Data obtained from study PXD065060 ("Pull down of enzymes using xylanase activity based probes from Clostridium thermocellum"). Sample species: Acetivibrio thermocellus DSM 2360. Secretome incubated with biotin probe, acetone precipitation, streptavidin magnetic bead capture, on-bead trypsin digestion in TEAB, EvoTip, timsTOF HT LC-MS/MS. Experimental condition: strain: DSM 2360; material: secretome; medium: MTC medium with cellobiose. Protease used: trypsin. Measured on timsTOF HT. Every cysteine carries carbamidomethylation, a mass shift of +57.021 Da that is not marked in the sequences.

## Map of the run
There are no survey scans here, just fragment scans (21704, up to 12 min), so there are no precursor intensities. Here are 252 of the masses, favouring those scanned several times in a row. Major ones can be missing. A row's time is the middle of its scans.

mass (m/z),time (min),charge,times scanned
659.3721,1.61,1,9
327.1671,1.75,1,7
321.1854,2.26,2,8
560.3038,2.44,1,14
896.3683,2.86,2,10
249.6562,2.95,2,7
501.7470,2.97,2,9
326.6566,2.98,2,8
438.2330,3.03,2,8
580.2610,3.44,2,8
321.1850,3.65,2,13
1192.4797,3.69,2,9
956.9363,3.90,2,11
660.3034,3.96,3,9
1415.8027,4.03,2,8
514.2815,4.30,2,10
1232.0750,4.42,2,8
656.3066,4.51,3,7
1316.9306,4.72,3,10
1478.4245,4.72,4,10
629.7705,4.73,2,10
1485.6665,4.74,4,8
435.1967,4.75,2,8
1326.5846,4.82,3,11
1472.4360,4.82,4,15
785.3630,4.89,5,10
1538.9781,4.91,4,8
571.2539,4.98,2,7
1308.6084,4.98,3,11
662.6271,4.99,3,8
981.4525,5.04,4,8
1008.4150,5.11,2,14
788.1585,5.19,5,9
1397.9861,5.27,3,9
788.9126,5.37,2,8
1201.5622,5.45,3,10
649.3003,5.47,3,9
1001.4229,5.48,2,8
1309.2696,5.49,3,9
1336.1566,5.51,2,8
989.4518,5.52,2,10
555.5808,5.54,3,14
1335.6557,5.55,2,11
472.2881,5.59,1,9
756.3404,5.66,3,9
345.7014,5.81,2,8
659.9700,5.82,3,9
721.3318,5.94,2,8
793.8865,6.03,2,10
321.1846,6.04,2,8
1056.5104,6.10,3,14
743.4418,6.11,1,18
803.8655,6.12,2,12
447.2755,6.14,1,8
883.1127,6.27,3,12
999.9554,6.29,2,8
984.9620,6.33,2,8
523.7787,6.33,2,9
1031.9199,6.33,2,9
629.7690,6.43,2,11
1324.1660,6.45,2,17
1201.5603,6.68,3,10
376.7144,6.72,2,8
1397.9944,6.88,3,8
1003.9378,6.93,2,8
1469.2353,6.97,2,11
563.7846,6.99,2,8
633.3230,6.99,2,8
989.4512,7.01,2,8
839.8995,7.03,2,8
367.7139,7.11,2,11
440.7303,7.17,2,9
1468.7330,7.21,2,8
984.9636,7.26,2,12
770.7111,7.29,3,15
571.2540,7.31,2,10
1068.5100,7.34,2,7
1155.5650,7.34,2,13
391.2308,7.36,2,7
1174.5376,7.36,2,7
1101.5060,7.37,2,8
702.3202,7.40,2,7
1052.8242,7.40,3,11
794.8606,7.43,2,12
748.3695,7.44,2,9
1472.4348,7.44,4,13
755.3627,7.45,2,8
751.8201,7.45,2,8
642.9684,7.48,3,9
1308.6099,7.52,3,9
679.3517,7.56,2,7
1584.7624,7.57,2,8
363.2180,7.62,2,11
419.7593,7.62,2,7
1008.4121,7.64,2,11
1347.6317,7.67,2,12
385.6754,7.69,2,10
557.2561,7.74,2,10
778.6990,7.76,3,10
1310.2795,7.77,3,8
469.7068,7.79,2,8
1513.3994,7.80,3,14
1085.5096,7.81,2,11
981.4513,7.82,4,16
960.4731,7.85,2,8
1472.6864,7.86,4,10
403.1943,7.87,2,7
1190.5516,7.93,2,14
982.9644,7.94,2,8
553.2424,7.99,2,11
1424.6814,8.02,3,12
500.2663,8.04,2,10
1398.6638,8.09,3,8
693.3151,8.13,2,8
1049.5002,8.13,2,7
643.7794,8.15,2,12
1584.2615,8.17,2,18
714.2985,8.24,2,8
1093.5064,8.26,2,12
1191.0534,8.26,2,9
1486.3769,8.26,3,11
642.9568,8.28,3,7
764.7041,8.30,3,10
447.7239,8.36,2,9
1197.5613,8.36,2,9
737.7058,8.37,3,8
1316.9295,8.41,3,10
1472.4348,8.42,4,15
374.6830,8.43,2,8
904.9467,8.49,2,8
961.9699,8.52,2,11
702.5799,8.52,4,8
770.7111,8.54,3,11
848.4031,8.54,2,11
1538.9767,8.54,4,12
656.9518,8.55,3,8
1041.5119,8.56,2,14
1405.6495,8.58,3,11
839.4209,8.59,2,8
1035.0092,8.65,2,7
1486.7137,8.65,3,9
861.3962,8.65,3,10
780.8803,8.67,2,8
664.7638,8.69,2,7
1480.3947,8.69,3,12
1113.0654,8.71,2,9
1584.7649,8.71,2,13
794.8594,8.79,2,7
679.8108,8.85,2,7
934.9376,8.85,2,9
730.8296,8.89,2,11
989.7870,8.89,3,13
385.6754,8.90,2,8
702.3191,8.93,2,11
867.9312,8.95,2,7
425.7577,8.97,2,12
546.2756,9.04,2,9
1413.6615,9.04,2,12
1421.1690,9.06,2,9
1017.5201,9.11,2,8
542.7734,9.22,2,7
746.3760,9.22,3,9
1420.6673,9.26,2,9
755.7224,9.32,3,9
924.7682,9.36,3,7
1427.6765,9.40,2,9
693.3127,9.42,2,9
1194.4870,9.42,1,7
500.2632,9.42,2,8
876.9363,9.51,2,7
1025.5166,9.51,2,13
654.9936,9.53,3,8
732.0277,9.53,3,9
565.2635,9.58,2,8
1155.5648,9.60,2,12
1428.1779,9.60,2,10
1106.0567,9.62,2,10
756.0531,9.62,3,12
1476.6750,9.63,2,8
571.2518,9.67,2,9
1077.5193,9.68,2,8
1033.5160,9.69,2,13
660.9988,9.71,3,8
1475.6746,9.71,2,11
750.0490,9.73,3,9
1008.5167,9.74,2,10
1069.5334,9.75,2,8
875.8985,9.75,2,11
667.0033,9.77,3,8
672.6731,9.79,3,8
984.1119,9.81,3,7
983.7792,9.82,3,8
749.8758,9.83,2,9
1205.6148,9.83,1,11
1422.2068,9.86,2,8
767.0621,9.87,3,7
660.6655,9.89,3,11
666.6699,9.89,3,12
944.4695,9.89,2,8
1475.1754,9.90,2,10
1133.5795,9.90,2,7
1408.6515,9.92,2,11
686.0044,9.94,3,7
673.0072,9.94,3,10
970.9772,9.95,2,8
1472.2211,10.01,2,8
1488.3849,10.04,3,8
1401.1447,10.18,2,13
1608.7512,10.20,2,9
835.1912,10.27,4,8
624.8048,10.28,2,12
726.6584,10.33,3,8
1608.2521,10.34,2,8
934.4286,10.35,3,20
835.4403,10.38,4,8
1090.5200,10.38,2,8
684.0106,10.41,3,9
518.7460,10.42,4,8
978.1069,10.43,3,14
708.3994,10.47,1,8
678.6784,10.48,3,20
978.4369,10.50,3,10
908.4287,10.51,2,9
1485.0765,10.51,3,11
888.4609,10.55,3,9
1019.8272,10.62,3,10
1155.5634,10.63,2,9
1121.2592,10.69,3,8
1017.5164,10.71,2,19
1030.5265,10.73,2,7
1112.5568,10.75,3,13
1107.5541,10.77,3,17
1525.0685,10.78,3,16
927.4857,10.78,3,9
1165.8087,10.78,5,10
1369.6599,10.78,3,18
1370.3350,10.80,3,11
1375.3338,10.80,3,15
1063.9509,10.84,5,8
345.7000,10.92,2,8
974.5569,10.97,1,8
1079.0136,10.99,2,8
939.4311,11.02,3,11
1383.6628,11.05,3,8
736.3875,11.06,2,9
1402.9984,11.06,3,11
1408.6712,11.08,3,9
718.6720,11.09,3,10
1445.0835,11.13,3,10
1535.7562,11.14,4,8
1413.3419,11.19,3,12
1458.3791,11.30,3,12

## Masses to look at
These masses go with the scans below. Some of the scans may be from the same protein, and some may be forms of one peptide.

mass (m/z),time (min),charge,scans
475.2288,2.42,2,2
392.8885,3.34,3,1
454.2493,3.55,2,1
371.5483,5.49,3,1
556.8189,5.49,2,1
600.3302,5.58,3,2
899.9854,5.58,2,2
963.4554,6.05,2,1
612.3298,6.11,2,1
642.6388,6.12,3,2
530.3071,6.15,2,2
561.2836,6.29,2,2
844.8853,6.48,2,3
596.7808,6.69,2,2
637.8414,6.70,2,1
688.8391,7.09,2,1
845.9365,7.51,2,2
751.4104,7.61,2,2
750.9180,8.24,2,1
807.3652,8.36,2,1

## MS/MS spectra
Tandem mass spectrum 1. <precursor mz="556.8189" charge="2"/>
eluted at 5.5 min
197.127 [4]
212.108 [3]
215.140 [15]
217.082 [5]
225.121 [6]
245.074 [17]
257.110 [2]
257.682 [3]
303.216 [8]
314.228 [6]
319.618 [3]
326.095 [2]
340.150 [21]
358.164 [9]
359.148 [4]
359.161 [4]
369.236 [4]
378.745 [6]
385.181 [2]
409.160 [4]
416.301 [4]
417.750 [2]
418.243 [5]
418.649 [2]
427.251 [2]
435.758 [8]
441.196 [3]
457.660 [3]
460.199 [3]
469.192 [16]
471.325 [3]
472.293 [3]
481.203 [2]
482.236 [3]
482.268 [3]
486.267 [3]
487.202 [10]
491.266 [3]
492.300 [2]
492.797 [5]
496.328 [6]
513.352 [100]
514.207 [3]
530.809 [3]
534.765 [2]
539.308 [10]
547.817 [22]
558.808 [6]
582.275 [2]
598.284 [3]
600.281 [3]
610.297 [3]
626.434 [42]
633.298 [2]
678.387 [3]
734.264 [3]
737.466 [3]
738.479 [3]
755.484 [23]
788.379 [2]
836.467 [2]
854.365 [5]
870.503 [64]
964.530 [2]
Peak annotations: 303.216 is y2, 416.301 is y3, 513.352 is y4, 626.434 is y5, 755.484 is y6, 870.503 is y7, 435.758 is y7++, 492.300 is y8++, 358.164 is b3, 487.202 is b4, 600.281 is b5, 496.328 is y4-NH3, 737.466 is y6-H2O, 369.236 is y6-H2O++, 427.251 is y7-NH3++, 225.121 is b2-H2O, 340.150 is b3-H2O, 469.192 is b4-H2O, 582.275 is b5-H2O, 215.140 is a2, 547.817 is precursor-H2O++
Sequence: EIDELPLKR
Confidence: 99%

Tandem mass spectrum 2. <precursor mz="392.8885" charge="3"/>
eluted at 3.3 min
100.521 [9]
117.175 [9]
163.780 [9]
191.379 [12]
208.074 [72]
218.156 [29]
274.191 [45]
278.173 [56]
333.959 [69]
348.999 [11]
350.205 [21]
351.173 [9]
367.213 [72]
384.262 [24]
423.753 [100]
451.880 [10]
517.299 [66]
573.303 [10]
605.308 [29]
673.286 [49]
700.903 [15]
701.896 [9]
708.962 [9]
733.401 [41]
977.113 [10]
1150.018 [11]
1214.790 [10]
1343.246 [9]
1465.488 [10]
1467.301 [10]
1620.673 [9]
Peak annotations: 605.308 is y5, 733.401 is y6, 367.213 is y6++, 423.753 is y7++
Sequence: TATGLKEEVTK
Confidence: 80%

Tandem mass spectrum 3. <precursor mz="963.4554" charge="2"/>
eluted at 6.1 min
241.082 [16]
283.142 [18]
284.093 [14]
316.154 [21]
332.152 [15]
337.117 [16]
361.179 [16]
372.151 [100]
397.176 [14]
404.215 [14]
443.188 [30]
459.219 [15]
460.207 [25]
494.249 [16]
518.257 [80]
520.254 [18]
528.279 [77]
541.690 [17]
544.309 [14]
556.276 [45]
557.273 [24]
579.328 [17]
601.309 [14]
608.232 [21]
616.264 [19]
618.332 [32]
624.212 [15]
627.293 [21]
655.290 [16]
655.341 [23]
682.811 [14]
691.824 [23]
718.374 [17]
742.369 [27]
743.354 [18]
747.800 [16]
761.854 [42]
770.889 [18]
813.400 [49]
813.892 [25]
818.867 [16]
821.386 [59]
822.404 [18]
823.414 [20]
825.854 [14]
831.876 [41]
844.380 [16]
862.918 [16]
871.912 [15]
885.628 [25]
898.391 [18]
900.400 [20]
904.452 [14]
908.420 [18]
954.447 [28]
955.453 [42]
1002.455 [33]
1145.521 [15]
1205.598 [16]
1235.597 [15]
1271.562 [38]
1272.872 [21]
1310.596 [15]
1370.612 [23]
Peak annotations: 404.215 is y4, 518.257 is y5, 718.374 is y7, 904.452 is y8, 1271.562 is y11, 742.369 is y13++, 813.400 is y15++, 372.151 is b4, 443.188 is b5, 556.276 is b6, 655.341 is b7, 655.290 is b12++, 761.854 is b14++, 1002.455 is y9-NH3, 528.279 is a6, 954.447 is precursor-H2O++
Sequence: GQDAAIVDHDWTVNEAGK
Confidence: 99%

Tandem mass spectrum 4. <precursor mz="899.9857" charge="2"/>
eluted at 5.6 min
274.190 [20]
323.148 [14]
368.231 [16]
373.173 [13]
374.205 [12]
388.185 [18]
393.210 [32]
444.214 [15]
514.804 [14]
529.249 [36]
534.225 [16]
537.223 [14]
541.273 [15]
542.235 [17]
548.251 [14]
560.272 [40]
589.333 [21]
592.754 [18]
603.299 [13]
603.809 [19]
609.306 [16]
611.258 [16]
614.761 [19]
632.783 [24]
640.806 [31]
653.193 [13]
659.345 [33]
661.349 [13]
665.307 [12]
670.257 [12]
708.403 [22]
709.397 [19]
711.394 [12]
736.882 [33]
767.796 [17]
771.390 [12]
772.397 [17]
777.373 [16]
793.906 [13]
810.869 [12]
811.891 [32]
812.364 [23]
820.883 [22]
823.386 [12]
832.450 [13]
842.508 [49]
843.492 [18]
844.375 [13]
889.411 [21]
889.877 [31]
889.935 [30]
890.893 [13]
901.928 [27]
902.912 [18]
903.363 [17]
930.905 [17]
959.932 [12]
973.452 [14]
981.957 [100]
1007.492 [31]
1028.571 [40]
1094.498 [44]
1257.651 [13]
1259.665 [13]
Peak annotations: 274.190 is y2, 589.333 is y5, 832.450 is y8, 1028.571 is y10, 793.906 is y15++, 771.390 is b7
Sequence: IVDSNNKPVSGVSIDVR
Confidence: 90%

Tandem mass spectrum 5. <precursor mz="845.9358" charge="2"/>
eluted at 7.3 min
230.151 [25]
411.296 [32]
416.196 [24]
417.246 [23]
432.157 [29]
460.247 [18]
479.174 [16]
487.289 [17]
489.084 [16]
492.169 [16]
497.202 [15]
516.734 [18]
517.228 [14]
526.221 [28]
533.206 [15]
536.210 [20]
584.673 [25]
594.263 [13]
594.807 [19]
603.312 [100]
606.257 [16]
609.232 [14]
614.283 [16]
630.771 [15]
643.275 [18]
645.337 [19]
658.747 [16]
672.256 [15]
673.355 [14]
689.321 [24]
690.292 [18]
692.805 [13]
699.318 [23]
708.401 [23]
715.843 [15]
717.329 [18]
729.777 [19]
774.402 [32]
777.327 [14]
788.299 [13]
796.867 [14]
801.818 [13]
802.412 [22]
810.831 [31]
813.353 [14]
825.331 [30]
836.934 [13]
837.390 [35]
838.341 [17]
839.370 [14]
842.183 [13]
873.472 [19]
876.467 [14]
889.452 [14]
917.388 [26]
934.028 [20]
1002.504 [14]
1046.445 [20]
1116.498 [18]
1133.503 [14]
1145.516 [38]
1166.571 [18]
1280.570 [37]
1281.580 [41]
Peak annotations: 460.247 is y4, 802.412 is y7, 1133.503 is y10, 1280.570 is y11, 411.296 is b4, 889.452 is b8, 1116.498 is y10-NH3, 836.934 is precursor-H2O++, 1281.580 is y11 isotope
Sequence: IVVVFSEDVNENQAK
Confidence: 90%

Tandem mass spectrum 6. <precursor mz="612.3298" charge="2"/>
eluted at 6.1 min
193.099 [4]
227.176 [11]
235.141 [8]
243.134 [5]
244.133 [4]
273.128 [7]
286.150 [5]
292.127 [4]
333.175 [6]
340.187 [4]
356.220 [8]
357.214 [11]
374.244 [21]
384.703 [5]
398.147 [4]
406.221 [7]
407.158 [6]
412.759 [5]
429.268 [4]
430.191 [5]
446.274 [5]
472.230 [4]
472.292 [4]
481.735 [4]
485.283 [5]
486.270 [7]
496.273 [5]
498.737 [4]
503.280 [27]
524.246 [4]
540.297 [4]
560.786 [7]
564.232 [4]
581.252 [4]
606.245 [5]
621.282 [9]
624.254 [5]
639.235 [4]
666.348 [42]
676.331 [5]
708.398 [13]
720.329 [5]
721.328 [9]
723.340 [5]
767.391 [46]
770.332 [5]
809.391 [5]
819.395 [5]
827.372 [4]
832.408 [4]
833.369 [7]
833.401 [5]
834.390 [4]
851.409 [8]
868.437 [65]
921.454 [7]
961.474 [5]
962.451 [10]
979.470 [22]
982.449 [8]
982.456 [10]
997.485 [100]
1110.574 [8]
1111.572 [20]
Peak annotations: 374.244 is y3, 503.280 is y4, 666.348 is y5, 767.391 is y6, 868.437 is y7, 997.485 is y8, 1110.574 is y9, 227.176 is b2, 356.220 is b3, 357.214 is y3-NH3, 851.409 is y7-NH3, 979.470 is y8-H2O, 540.297 is b5-H2O, 832.408 is b7-H2O, 243.134 is internal-LE, 407.158 is internal-YEN
Sequence: LLETTYENLK
Confidence: 99%

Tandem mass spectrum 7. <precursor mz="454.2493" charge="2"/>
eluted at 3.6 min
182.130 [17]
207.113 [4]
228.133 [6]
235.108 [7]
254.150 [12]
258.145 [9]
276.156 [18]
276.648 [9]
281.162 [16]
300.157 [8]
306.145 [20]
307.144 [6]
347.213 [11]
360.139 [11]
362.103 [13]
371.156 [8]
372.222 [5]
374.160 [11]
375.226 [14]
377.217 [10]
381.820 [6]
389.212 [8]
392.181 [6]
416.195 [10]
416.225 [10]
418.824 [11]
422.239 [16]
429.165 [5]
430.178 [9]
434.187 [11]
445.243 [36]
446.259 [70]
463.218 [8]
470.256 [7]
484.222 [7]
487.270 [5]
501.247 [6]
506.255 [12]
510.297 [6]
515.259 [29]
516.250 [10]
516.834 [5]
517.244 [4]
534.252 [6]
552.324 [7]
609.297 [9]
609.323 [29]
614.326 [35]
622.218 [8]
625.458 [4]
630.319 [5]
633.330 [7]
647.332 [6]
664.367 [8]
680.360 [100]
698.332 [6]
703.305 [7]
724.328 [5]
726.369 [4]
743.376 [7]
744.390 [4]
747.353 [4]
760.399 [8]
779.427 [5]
Peak annotations: 276.156 is y2, 375.226 is y3, 446.259 is y4, 609.323 is y5, 680.360 is y6, 779.427 is y7, 228.133 is b2, 258.145 is y2-H2O, 281.162 is b3-H2O, 515.259 is b5-H2O, 614.326 is b6-H2O, 743.376 is b7-H2O, 445.243 is precursor-H2O++, 207.113 is internal-AY-CO, 235.108 is internal-AY, 300.157 is internal-AVE, 306.145 is internal-AYA, 463.218 is internal-YAVE
Sequence: QVAYAVEK
Confidence: 99%

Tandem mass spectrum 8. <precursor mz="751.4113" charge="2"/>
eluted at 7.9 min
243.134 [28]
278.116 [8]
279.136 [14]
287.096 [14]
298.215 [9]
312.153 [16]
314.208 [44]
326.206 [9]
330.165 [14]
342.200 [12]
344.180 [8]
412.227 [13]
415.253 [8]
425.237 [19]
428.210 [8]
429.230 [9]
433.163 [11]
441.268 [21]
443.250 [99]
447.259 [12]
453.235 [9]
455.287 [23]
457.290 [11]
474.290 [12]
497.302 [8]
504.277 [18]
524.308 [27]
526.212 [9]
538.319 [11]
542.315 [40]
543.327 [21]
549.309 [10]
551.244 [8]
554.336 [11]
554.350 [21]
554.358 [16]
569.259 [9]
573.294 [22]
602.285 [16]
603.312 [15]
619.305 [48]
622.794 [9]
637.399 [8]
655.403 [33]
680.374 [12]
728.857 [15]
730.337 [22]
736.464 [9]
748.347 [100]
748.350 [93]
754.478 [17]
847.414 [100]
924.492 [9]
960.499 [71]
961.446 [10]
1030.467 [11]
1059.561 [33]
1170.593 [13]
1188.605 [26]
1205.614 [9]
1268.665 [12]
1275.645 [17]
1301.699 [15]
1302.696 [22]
Peak annotations: 447.259 is y4, 504.277 is y5, 619.305 is y6, 748.347 is y7, 847.414 is y8, 960.499 is y9, 1059.561 is y10, 1188.605 is y11, 1301.699 is y12, 314.208 is b3, 443.250 is b4, 542.315 is b5, 655.403 is b6, 754.478 is b7, 1268.665 is b12, 602.285 is y6-NH3, 730.337 is y7-H2O, 1170.593 is y11-H2O, 425.237 is b4-H2O, 524.308 is b5-H2O, 637.399 is b6-H2O, 736.464 is b7-H2O, 415.253 is a4, 243.134 is internal-IE, 342.200 is internal-VIE, 441.268 is internal-VIEV, 455.287 is internal-IEVL, 1302.696 is y12 isotope
Sequence: TVIEVLVEN[+0.9840]GNVSK
Confidence: 98%

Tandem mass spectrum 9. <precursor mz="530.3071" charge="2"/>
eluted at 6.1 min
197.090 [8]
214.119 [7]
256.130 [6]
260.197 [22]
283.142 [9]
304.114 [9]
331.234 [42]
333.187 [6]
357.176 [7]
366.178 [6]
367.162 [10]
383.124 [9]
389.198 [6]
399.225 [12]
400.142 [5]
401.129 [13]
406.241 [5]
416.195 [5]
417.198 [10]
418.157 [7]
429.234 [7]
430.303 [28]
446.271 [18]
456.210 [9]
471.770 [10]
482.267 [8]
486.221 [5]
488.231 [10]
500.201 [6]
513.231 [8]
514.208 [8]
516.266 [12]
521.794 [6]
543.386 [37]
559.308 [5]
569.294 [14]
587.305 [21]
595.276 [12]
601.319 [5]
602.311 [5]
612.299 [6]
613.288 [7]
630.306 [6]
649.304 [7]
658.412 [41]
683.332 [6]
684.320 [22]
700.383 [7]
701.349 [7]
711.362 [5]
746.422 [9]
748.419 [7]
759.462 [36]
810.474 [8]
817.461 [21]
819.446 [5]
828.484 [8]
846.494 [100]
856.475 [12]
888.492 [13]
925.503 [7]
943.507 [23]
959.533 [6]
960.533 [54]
Peak annotations: 260.197 is y2, 331.234 is y3, 430.303 is y4, 543.386 is y5, 658.412 is y6, 759.462 is y7, 846.494 is y8, 960.533 is y9, 214.119 is b2, 630.306 is b6, 828.484 is y8-H2O, 943.507 is y9-NH3, 471.770 is y9-H2O++, 197.090 is b2-NH3, 283.142 is b3-H2O, 500.201 is b5-NH3, 612.299 is b6-H2O, 613.288 is b6-NH3, 711.362 is b7-H2O, 602.311 is a6, 521.794 is precursor-NH3++, 304.114 is internal-STD, 399.225 is internal-DLVA, 417.198 is internal-STDL, 418.157 is internal-NSTD, 429.234 is internal-TDLV
Sequence: VNSTDLVALK
Confidence: 98%

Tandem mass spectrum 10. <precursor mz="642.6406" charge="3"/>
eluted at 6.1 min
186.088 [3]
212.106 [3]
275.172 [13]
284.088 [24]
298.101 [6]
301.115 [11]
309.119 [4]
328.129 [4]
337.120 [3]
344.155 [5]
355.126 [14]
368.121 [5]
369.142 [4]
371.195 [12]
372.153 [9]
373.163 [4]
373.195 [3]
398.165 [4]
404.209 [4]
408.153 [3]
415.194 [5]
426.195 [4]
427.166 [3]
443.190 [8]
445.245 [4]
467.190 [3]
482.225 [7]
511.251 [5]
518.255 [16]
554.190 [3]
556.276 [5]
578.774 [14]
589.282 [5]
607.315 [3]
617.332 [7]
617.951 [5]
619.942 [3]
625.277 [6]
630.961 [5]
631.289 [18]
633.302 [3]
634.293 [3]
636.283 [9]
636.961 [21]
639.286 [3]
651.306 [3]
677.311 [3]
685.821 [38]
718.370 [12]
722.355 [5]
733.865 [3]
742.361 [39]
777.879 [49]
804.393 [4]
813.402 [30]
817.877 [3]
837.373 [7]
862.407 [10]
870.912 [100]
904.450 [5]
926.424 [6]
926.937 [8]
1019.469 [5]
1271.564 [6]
Same neutral mass as scan 3, in a different charge state and at about the same time. Recurring here: that scan's b6, y4, y5, y7, y8, y11, y13++ and y15++.
Peak annotations: 275.172 is y3, 404.209 is y4, 518.255 is y5, 617.332 is y6, 718.370 is y7, 904.450 is y8, 1019.469 is y9, 578.774 is y10++, 1271.564 is y11, 636.283 is y11++, 685.821 is y12++, 742.361 is y13++, 777.879 is y14++, 813.402 is y15++, 870.912 is y16++, 186.088 is b2, 301.115 is b3, 372.153 is b4, 443.190 is b5, 556.276 is b6, 677.311 is y12-NH3++, 804.393 is y15-H2O++, 862.407 is y16-NH3++, 926.424 is y17-NH3++, 284.088 is b3-NH3, 355.126 is b4-NH3, 344.155 is a4, 415.194 is a5, 636.961 is precursor-NH3+++, 368.121 is internal-DHD, 371.195 is internal-DAAI, 467.190 is internal-VDHD
Sequence: GQDAAIVDHDWTVNEAGK
Confidence: 99%

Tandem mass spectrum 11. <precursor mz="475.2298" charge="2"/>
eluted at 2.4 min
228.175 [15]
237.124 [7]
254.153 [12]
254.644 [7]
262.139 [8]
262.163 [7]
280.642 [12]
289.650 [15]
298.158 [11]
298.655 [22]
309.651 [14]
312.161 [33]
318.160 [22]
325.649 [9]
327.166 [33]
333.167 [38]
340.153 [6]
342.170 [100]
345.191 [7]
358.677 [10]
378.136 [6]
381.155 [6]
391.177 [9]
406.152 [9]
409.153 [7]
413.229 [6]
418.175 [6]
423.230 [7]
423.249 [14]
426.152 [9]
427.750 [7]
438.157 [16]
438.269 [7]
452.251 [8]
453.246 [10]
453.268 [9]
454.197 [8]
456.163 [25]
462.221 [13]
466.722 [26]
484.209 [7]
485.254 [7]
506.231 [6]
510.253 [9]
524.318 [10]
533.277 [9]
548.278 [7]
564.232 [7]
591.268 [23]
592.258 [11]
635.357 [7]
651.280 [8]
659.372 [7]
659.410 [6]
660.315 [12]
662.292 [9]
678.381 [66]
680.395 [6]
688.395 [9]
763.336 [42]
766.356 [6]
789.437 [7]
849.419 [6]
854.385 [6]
Peak annotations: 262.139 is y2, 391.177 is y3, 462.221 is y4, 591.268 is y5, 662.292 is y6, 763.336 is y7, 466.722 is precursor-NH3++
Sequence: SVTAEAEDK
Confidence: 90%

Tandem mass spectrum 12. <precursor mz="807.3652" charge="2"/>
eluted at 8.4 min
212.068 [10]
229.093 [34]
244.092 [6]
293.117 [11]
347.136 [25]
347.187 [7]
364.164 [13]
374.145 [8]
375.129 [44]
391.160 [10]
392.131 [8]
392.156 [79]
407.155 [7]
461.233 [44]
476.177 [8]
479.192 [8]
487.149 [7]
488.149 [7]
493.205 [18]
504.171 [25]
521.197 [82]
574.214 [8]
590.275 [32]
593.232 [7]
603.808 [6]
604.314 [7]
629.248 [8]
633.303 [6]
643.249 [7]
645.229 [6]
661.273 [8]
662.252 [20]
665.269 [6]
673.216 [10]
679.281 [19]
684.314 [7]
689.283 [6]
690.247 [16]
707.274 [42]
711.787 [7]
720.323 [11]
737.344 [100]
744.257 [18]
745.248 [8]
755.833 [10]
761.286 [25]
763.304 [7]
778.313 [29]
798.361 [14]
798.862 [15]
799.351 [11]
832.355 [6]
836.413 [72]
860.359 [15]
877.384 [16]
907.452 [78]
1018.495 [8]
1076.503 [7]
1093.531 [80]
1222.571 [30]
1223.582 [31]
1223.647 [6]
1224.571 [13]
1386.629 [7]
Peak annotations: 347.187 is y3, 461.233 is y4, 590.275 is y5, 737.344 is y6, 836.413 is y7, 907.452 is y8, 1093.531 is y9, 1222.571 is y10, 229.093 is b2, 392.156 is b3, 521.197 is b4, 707.274 is b5, 778.313 is b6, 877.384 is b7, 720.323 is y6-NH3, 1076.503 is y9-NH3, 684.314 is y11-H2O++, 212.068 is b2-NH3, 374.145 is b3-H2O, 375.129 is b3-NH3, 504.171 is b4-NH3, 690.247 is b5-NH3, 761.286 is b6-NH3, 860.359 is b7-NH3, 364.164 is a3, 493.205 is a4, 679.281 is a5, 798.361 is precursor-H2O++, 244.092 is internal-EN, 391.160 is internal-FEN, 407.155 is internal-NYE, 479.192 is internal-YEW, 593.232 is internal-NYEW, 798.862 is precursor-H2O++ isotope, 1223.582 is y10 isotope
Sequence: NNYEWAVFENEAK
Confidence: 99%

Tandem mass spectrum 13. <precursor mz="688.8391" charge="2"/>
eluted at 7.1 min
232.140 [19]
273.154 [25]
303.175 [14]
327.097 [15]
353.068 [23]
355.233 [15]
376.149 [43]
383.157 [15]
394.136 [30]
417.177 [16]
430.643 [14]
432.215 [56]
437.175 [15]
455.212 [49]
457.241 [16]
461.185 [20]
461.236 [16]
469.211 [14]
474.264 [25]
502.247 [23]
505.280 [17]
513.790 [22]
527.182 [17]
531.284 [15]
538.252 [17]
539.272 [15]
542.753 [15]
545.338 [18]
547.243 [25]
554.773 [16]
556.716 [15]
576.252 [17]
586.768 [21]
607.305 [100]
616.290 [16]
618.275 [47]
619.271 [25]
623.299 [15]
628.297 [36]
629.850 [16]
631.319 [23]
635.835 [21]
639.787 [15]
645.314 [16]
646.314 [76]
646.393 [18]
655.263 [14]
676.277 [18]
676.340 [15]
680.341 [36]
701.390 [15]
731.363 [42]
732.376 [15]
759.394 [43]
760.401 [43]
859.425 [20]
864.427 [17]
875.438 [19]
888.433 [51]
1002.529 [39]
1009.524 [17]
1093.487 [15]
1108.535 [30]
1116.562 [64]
Peak annotations: 303.175 is y2, 432.215 is y3, 547.243 is y4, 646.314 is y5, 759.394 is y6, 888.433 is y7, 1116.562 is y9, 607.305 is y10++, 376.149 is b3, 618.275 is b5, 731.363 is b6, 628.297 is y5-H2O, 455.212 is internal-PDIE
Sequence: YPDIEIVDEQR
Confidence: 99%

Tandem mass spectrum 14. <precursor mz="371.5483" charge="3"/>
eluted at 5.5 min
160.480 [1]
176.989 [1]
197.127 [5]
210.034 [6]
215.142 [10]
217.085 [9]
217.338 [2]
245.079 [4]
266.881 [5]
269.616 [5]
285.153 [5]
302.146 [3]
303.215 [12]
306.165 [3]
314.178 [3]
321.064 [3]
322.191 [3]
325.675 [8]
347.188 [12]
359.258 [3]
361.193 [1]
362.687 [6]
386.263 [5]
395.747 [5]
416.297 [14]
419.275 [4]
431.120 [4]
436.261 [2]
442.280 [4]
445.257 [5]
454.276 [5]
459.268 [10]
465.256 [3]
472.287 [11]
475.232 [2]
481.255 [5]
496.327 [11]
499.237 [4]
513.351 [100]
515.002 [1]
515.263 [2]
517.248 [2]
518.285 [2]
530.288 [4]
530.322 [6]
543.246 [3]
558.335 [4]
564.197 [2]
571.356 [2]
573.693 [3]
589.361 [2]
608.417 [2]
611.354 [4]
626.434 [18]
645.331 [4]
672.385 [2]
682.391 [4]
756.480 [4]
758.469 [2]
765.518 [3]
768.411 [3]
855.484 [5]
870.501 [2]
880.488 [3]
Same neutral mass as scan 1, at another charge and at about the same time. Shared peaks include scan 1's y2, y3, y4, y5 and y7.
Peak annotations: 303.215 is y2, 416.297 is y3, 513.351 is y4, 626.434 is y5, 870.501 is y7, 496.327 is y4-NH3, 215.142 is a2, 245.079 is internal-DE
Sequence: EIDELPLKR
Confidence: 99%

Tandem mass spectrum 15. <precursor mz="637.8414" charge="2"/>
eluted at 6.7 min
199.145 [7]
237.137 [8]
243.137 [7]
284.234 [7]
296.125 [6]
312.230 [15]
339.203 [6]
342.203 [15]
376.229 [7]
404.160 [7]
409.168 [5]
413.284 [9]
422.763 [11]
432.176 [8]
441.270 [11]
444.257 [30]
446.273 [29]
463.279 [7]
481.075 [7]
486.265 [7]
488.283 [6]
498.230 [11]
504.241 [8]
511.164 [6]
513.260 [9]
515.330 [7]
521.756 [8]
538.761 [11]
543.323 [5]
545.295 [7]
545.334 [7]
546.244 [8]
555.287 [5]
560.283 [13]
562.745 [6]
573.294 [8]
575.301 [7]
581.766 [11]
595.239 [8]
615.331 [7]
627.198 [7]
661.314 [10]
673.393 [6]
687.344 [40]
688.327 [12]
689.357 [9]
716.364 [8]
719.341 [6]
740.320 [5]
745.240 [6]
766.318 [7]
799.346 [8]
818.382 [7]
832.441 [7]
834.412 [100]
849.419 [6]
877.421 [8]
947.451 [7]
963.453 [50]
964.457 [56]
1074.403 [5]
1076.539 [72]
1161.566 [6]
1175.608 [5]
Peak annotations: 444.257 is y4, 573.294 is y5, 687.344 is y6, 834.412 is y7, 963.453 is y8, 1076.539 is y9, 1175.608 is y10, 199.145 is b2, 312.230 is b3, 441.270 is b4, 555.287 is y5-H2O, 284.234 is a3, 342.203 is internal-VIE, 964.457 is y8 isotope
Sequence: VVIEFNEPATR
Confidence: 99%

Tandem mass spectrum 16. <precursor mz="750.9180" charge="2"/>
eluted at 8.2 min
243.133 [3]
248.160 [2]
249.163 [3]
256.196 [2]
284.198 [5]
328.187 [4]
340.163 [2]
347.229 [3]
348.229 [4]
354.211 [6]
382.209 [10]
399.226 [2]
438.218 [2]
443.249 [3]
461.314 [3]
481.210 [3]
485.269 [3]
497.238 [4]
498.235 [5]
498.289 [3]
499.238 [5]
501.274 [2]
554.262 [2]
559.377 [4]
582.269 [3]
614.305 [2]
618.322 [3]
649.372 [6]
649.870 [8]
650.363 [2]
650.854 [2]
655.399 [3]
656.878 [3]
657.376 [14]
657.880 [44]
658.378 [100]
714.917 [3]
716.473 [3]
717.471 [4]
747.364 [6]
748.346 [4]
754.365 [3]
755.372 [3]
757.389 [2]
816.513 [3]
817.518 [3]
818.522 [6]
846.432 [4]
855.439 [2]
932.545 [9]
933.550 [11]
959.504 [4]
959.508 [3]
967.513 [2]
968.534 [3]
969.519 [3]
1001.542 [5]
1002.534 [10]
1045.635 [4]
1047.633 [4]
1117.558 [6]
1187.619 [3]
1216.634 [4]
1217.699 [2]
Relative to scan 8, the neutral mass is about 0.99 Da lighter. Recurring here: that scan's b4 and b6. Moved by the same mass: that scan's y6 to 618.322, y7 to 747.364, y8 to 846.432, y9 to 959.508, y11 to 1187.619.
Peak annotations: 618.322 is y6, 747.364 is y7, 846.432 is y8, 959.508 is y9, 1187.619 is y11, 650.854 is y12++, 443.249 is b4, 655.399 is b6
Sequence: TVIEVLVENGNVSK
Confidence: 90%

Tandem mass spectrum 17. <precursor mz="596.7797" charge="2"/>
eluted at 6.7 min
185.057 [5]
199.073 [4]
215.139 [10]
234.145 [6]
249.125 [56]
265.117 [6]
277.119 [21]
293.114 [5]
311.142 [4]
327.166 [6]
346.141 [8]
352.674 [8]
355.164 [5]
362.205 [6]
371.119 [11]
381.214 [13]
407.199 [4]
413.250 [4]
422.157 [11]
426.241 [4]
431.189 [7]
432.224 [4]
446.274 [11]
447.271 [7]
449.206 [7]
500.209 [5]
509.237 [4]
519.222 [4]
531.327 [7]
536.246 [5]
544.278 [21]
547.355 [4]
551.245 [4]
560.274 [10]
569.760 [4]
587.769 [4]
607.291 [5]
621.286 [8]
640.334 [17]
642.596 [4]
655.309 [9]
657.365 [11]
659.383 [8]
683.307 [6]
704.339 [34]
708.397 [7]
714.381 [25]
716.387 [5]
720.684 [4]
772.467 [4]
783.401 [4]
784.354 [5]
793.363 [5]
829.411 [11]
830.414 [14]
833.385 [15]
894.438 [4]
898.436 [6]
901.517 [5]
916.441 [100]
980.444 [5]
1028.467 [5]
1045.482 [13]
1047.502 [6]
Peak annotations: 234.145 is y2, 381.214 is y3, 544.278 is y4, 657.365 is y5, 714.381 is y6, 829.411 is y7, 916.441 is y8, 1045.482 is y9, 277.119 is b2, 640.334 is y5-NH3, 898.436 is y8-H2O, 1028.467 is y9-NH3, 346.141 is b3-H2O, 249.125 is a2, 587.769 is precursor-H2O++, 311.142 is internal-YF, 449.206 is internal-N[+0.9840]GLY
Sequence: FESN[+0.9840]GLYFSK
Confidence: 99%

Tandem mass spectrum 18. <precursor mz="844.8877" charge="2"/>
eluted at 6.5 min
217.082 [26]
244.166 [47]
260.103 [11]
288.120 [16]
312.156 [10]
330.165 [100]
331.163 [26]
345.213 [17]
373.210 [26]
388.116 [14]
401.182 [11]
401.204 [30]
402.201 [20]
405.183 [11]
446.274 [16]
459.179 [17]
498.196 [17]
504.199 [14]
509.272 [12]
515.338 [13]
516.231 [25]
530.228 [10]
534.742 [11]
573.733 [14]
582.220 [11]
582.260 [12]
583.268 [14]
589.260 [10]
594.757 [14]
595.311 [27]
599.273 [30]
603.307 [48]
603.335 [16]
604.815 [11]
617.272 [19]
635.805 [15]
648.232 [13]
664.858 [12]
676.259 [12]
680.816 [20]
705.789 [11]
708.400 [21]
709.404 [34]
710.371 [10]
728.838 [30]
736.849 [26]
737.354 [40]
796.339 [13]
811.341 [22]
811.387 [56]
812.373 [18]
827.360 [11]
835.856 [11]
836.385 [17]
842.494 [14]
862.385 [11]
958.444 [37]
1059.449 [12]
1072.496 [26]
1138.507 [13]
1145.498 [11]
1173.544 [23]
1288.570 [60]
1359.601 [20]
Peak annotations: 244.166 is y2, 345.213 is y3, 595.311 is y5, 811.387 is y7, 958.444 is y8, 1072.496 is y9, 1173.544 is y10, 1288.570 is y11, 1359.601 is y12, 736.849 is y13++, 217.082 is b2, 330.165 is b3, 401.204 is b4, 516.231 is b5, 617.272 is b6, 312.156 is b3-H2O, 599.273 is b6-H2O, 373.210 is a4, 836.385 is precursor-NH3++, 288.120 is internal-ADT, 737.354 is y13++ isotope
Sequence: TDLADTNFDTSYTPK
Confidence: 99%

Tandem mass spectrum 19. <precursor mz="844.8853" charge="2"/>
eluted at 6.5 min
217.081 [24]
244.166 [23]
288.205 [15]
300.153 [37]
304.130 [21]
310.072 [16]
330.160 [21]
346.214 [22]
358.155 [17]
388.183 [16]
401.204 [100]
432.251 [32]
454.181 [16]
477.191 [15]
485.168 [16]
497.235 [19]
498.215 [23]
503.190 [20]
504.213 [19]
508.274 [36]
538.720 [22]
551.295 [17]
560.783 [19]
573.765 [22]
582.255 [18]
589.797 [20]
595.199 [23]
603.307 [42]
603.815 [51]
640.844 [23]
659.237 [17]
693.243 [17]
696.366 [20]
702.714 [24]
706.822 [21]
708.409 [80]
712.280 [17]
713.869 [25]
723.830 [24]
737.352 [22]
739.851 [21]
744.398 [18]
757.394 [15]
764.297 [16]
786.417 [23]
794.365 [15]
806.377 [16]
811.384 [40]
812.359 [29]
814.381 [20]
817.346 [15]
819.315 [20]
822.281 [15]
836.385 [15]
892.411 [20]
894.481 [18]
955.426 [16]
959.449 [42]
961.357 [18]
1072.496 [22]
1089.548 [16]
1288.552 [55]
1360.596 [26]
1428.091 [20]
Same precursor as scan 18 and at about the same time. The peaks in common include that scan's b2, b3, b4, y2, y7, y9 and y11.
Peak annotations: 244.166 is y2, 508.274 is y4, 696.366 is y6, 811.384 is y7, 1072.496 is y9, 1288.552 is y11, 794.365 is y14++, 217.081 is b2, 330.160 is b3, 401.204 is b4, 498.215 is b5-H2O, 836.385 is precursor-NH3++
Sequence: TDLADTNFDTSYTPK
Confidence: 99%

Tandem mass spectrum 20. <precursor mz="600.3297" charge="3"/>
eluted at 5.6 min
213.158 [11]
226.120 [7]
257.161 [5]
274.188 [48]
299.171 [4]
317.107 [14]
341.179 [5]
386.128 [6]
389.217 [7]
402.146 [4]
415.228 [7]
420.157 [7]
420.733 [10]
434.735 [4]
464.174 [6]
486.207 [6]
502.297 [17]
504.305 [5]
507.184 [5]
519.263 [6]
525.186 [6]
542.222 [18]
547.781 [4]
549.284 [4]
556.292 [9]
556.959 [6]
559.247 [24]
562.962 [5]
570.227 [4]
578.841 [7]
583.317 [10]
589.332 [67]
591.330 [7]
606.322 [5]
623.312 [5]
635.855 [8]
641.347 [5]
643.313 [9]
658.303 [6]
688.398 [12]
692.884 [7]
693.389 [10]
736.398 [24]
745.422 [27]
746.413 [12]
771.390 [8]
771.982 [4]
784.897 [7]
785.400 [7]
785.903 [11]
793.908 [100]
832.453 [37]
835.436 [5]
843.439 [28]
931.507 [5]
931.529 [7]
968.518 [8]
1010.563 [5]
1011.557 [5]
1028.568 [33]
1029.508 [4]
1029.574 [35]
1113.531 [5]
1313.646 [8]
The same neutral mass as scan 4, at another charge and at about the same time. Shared peaks include that scan's b7, y2, y5, y8, y10 and y15++.
Peak annotations: 274.188 is y2, 389.217 is y3, 502.297 is y4, 589.332 is y5, 688.398 is y6, 745.422 is y7, 832.453 is y8, 931.529 is y9, 1028.568 is y10, 578.841 is y11++, 635.855 is y12++, 692.884 is y13++, 736.398 is y14++, 793.908 is y15++, 843.439 is y16++, 213.158 is b2, 643.313 is b6, 771.390 is b7, 434.735 is b8++, 556.292 is b11++, 257.161 is y2-NH3, 1010.563 is y10-H2O, 1011.557 is y10-NH3, 784.897 is y15-H2O++, 785.400 is y15-NH3++, 519.263 is b10-NH3++, 547.781 is b11-NH3++, 317.107 is internal-DSN, 693.389 is y13++ isotope, 785.903 is y15-NH3++ isotope, 1029.574 is y10 isotope
Sequence: IVDSNNKPVSGVSIDVR
Confidence: 99%

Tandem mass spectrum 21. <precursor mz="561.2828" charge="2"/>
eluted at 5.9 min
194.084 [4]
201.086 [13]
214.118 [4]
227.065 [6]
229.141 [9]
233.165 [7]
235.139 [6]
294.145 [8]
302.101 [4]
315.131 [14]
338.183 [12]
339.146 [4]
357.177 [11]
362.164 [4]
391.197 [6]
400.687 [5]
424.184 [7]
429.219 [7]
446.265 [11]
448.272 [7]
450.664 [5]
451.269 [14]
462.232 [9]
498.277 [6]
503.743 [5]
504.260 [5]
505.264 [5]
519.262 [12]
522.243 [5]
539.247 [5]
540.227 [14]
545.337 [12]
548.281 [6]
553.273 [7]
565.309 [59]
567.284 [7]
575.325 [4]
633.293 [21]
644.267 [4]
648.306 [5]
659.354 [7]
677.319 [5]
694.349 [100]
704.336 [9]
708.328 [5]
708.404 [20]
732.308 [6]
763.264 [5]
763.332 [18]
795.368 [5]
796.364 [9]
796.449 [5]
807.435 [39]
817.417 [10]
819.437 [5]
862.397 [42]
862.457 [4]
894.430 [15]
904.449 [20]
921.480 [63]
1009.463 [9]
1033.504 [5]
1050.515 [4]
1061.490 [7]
Peak annotations: 338.183 is y2, 451.269 is y3, 565.309 is y4, 694.349 is y5, 807.435 is y6, 921.480 is y7, 1050.515 is y8, 201.086 is b2, 315.131 is b3, 548.281 is y4-NH3, 677.319 is y5-NH3, 904.449 is y7-NH3, 1033.504 is y8-NH3, 539.247 is b5-H2O, 540.227 is b5-NH3, 357.177 is internal-ENL, 391.197 is internal-NLY
Sequence: AENLENLYR
Confidence: 99%

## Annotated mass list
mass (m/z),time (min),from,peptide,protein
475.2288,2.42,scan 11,SVTAEAEDK,Ig domain protein (A3DHX1)
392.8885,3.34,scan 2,TATGLKEEVTK (uncertain),"Ig domain protein (A3DHX1), if the peptide is right"
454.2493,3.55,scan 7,QVAYAVEK,Ig domain protein (A3DHX1)
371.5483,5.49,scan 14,EIDELPLKR,Beta-xylanase (A3DIL1)
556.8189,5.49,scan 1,EIDELPLKR,Beta-xylanase (A3DIL1)
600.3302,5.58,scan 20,IVDSNNKPVSGVSIDVR,Beta-xylanase (A3DIL1)
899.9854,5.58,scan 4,IVDSNNKPVSGVSIDVR,Beta-xylanase (A3DIL1)
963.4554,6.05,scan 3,GQDAAIVDHDWTVNEAGK,Beta-xylanase (A3DIL1)
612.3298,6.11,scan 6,LLETTYENLK,Uncharacterized protein (A3DF75)
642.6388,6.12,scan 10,GQDAAIVDHDWTVNEAGK,Beta-xylanase (A3DIL1)
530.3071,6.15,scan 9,VNSTDLVALK,Beta-xylanase (A3DIL1)
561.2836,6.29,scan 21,AENLENLYR,Beta-xylanase (A3DIL1)
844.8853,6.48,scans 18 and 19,TDLADTNFDTSYTPK,Periplasmic binding protein domain-containing protein (A3DI69)
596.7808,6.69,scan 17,FESN[+0.9840]GLYFSK,Uncharacterized protein (A3DF75)
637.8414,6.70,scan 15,VVIEFNEPATR,Ig domain protein (A3DHX1)
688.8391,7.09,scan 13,YPDIEIVDEQR,Periplasmic binding protein domain-containing protein (A3DI69)
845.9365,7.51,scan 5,IVVVFSEDVNENQAK,Ig domain protein (A3DHX1)
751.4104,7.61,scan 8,TVIEVLVEN[+0.9840]GNVSK,Ig domain protein (A3DHX1)
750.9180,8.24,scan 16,TVIEVLVENGNVSK,Ig domain protein (A3DHX1)
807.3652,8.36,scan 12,NNYEWAVFENEAK,Beta-xylanase (A3DIL1)

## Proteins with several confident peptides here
- Scans 1, 3, 4, 9, 10, 12, 14, 20 and 21: 6 peptides of Beta-xylanase (Cthe_2590, A3DIL1). These scans cover residues 203-219, 247-259, 451-459, 483-500, 616-625 and 631-639 of its 639 residues.
- Scans 5, 7, 8, 11, 15 and 16: 5 peptides of Ig domain protein (Cthe_2348, A3DHX1). These scans cover residues 108-115, 203-216, 506-516 and 617-640 of its 1036 residues. Scan 2 may belong here too.
- Scans 6 and 17: 2 peptides of Uncharacterized protein (Cthe_1372, A3DF75). These scans cover residues 76-85 and 105-114 of its 152 residues.
- Scans 13, 18 and 19: 2 peptides of Periplasmic binding protein domain-containing protein (Cthe_2446, A3DI69). These scans cover residues 62-76 and 237-247 of its 372 residues.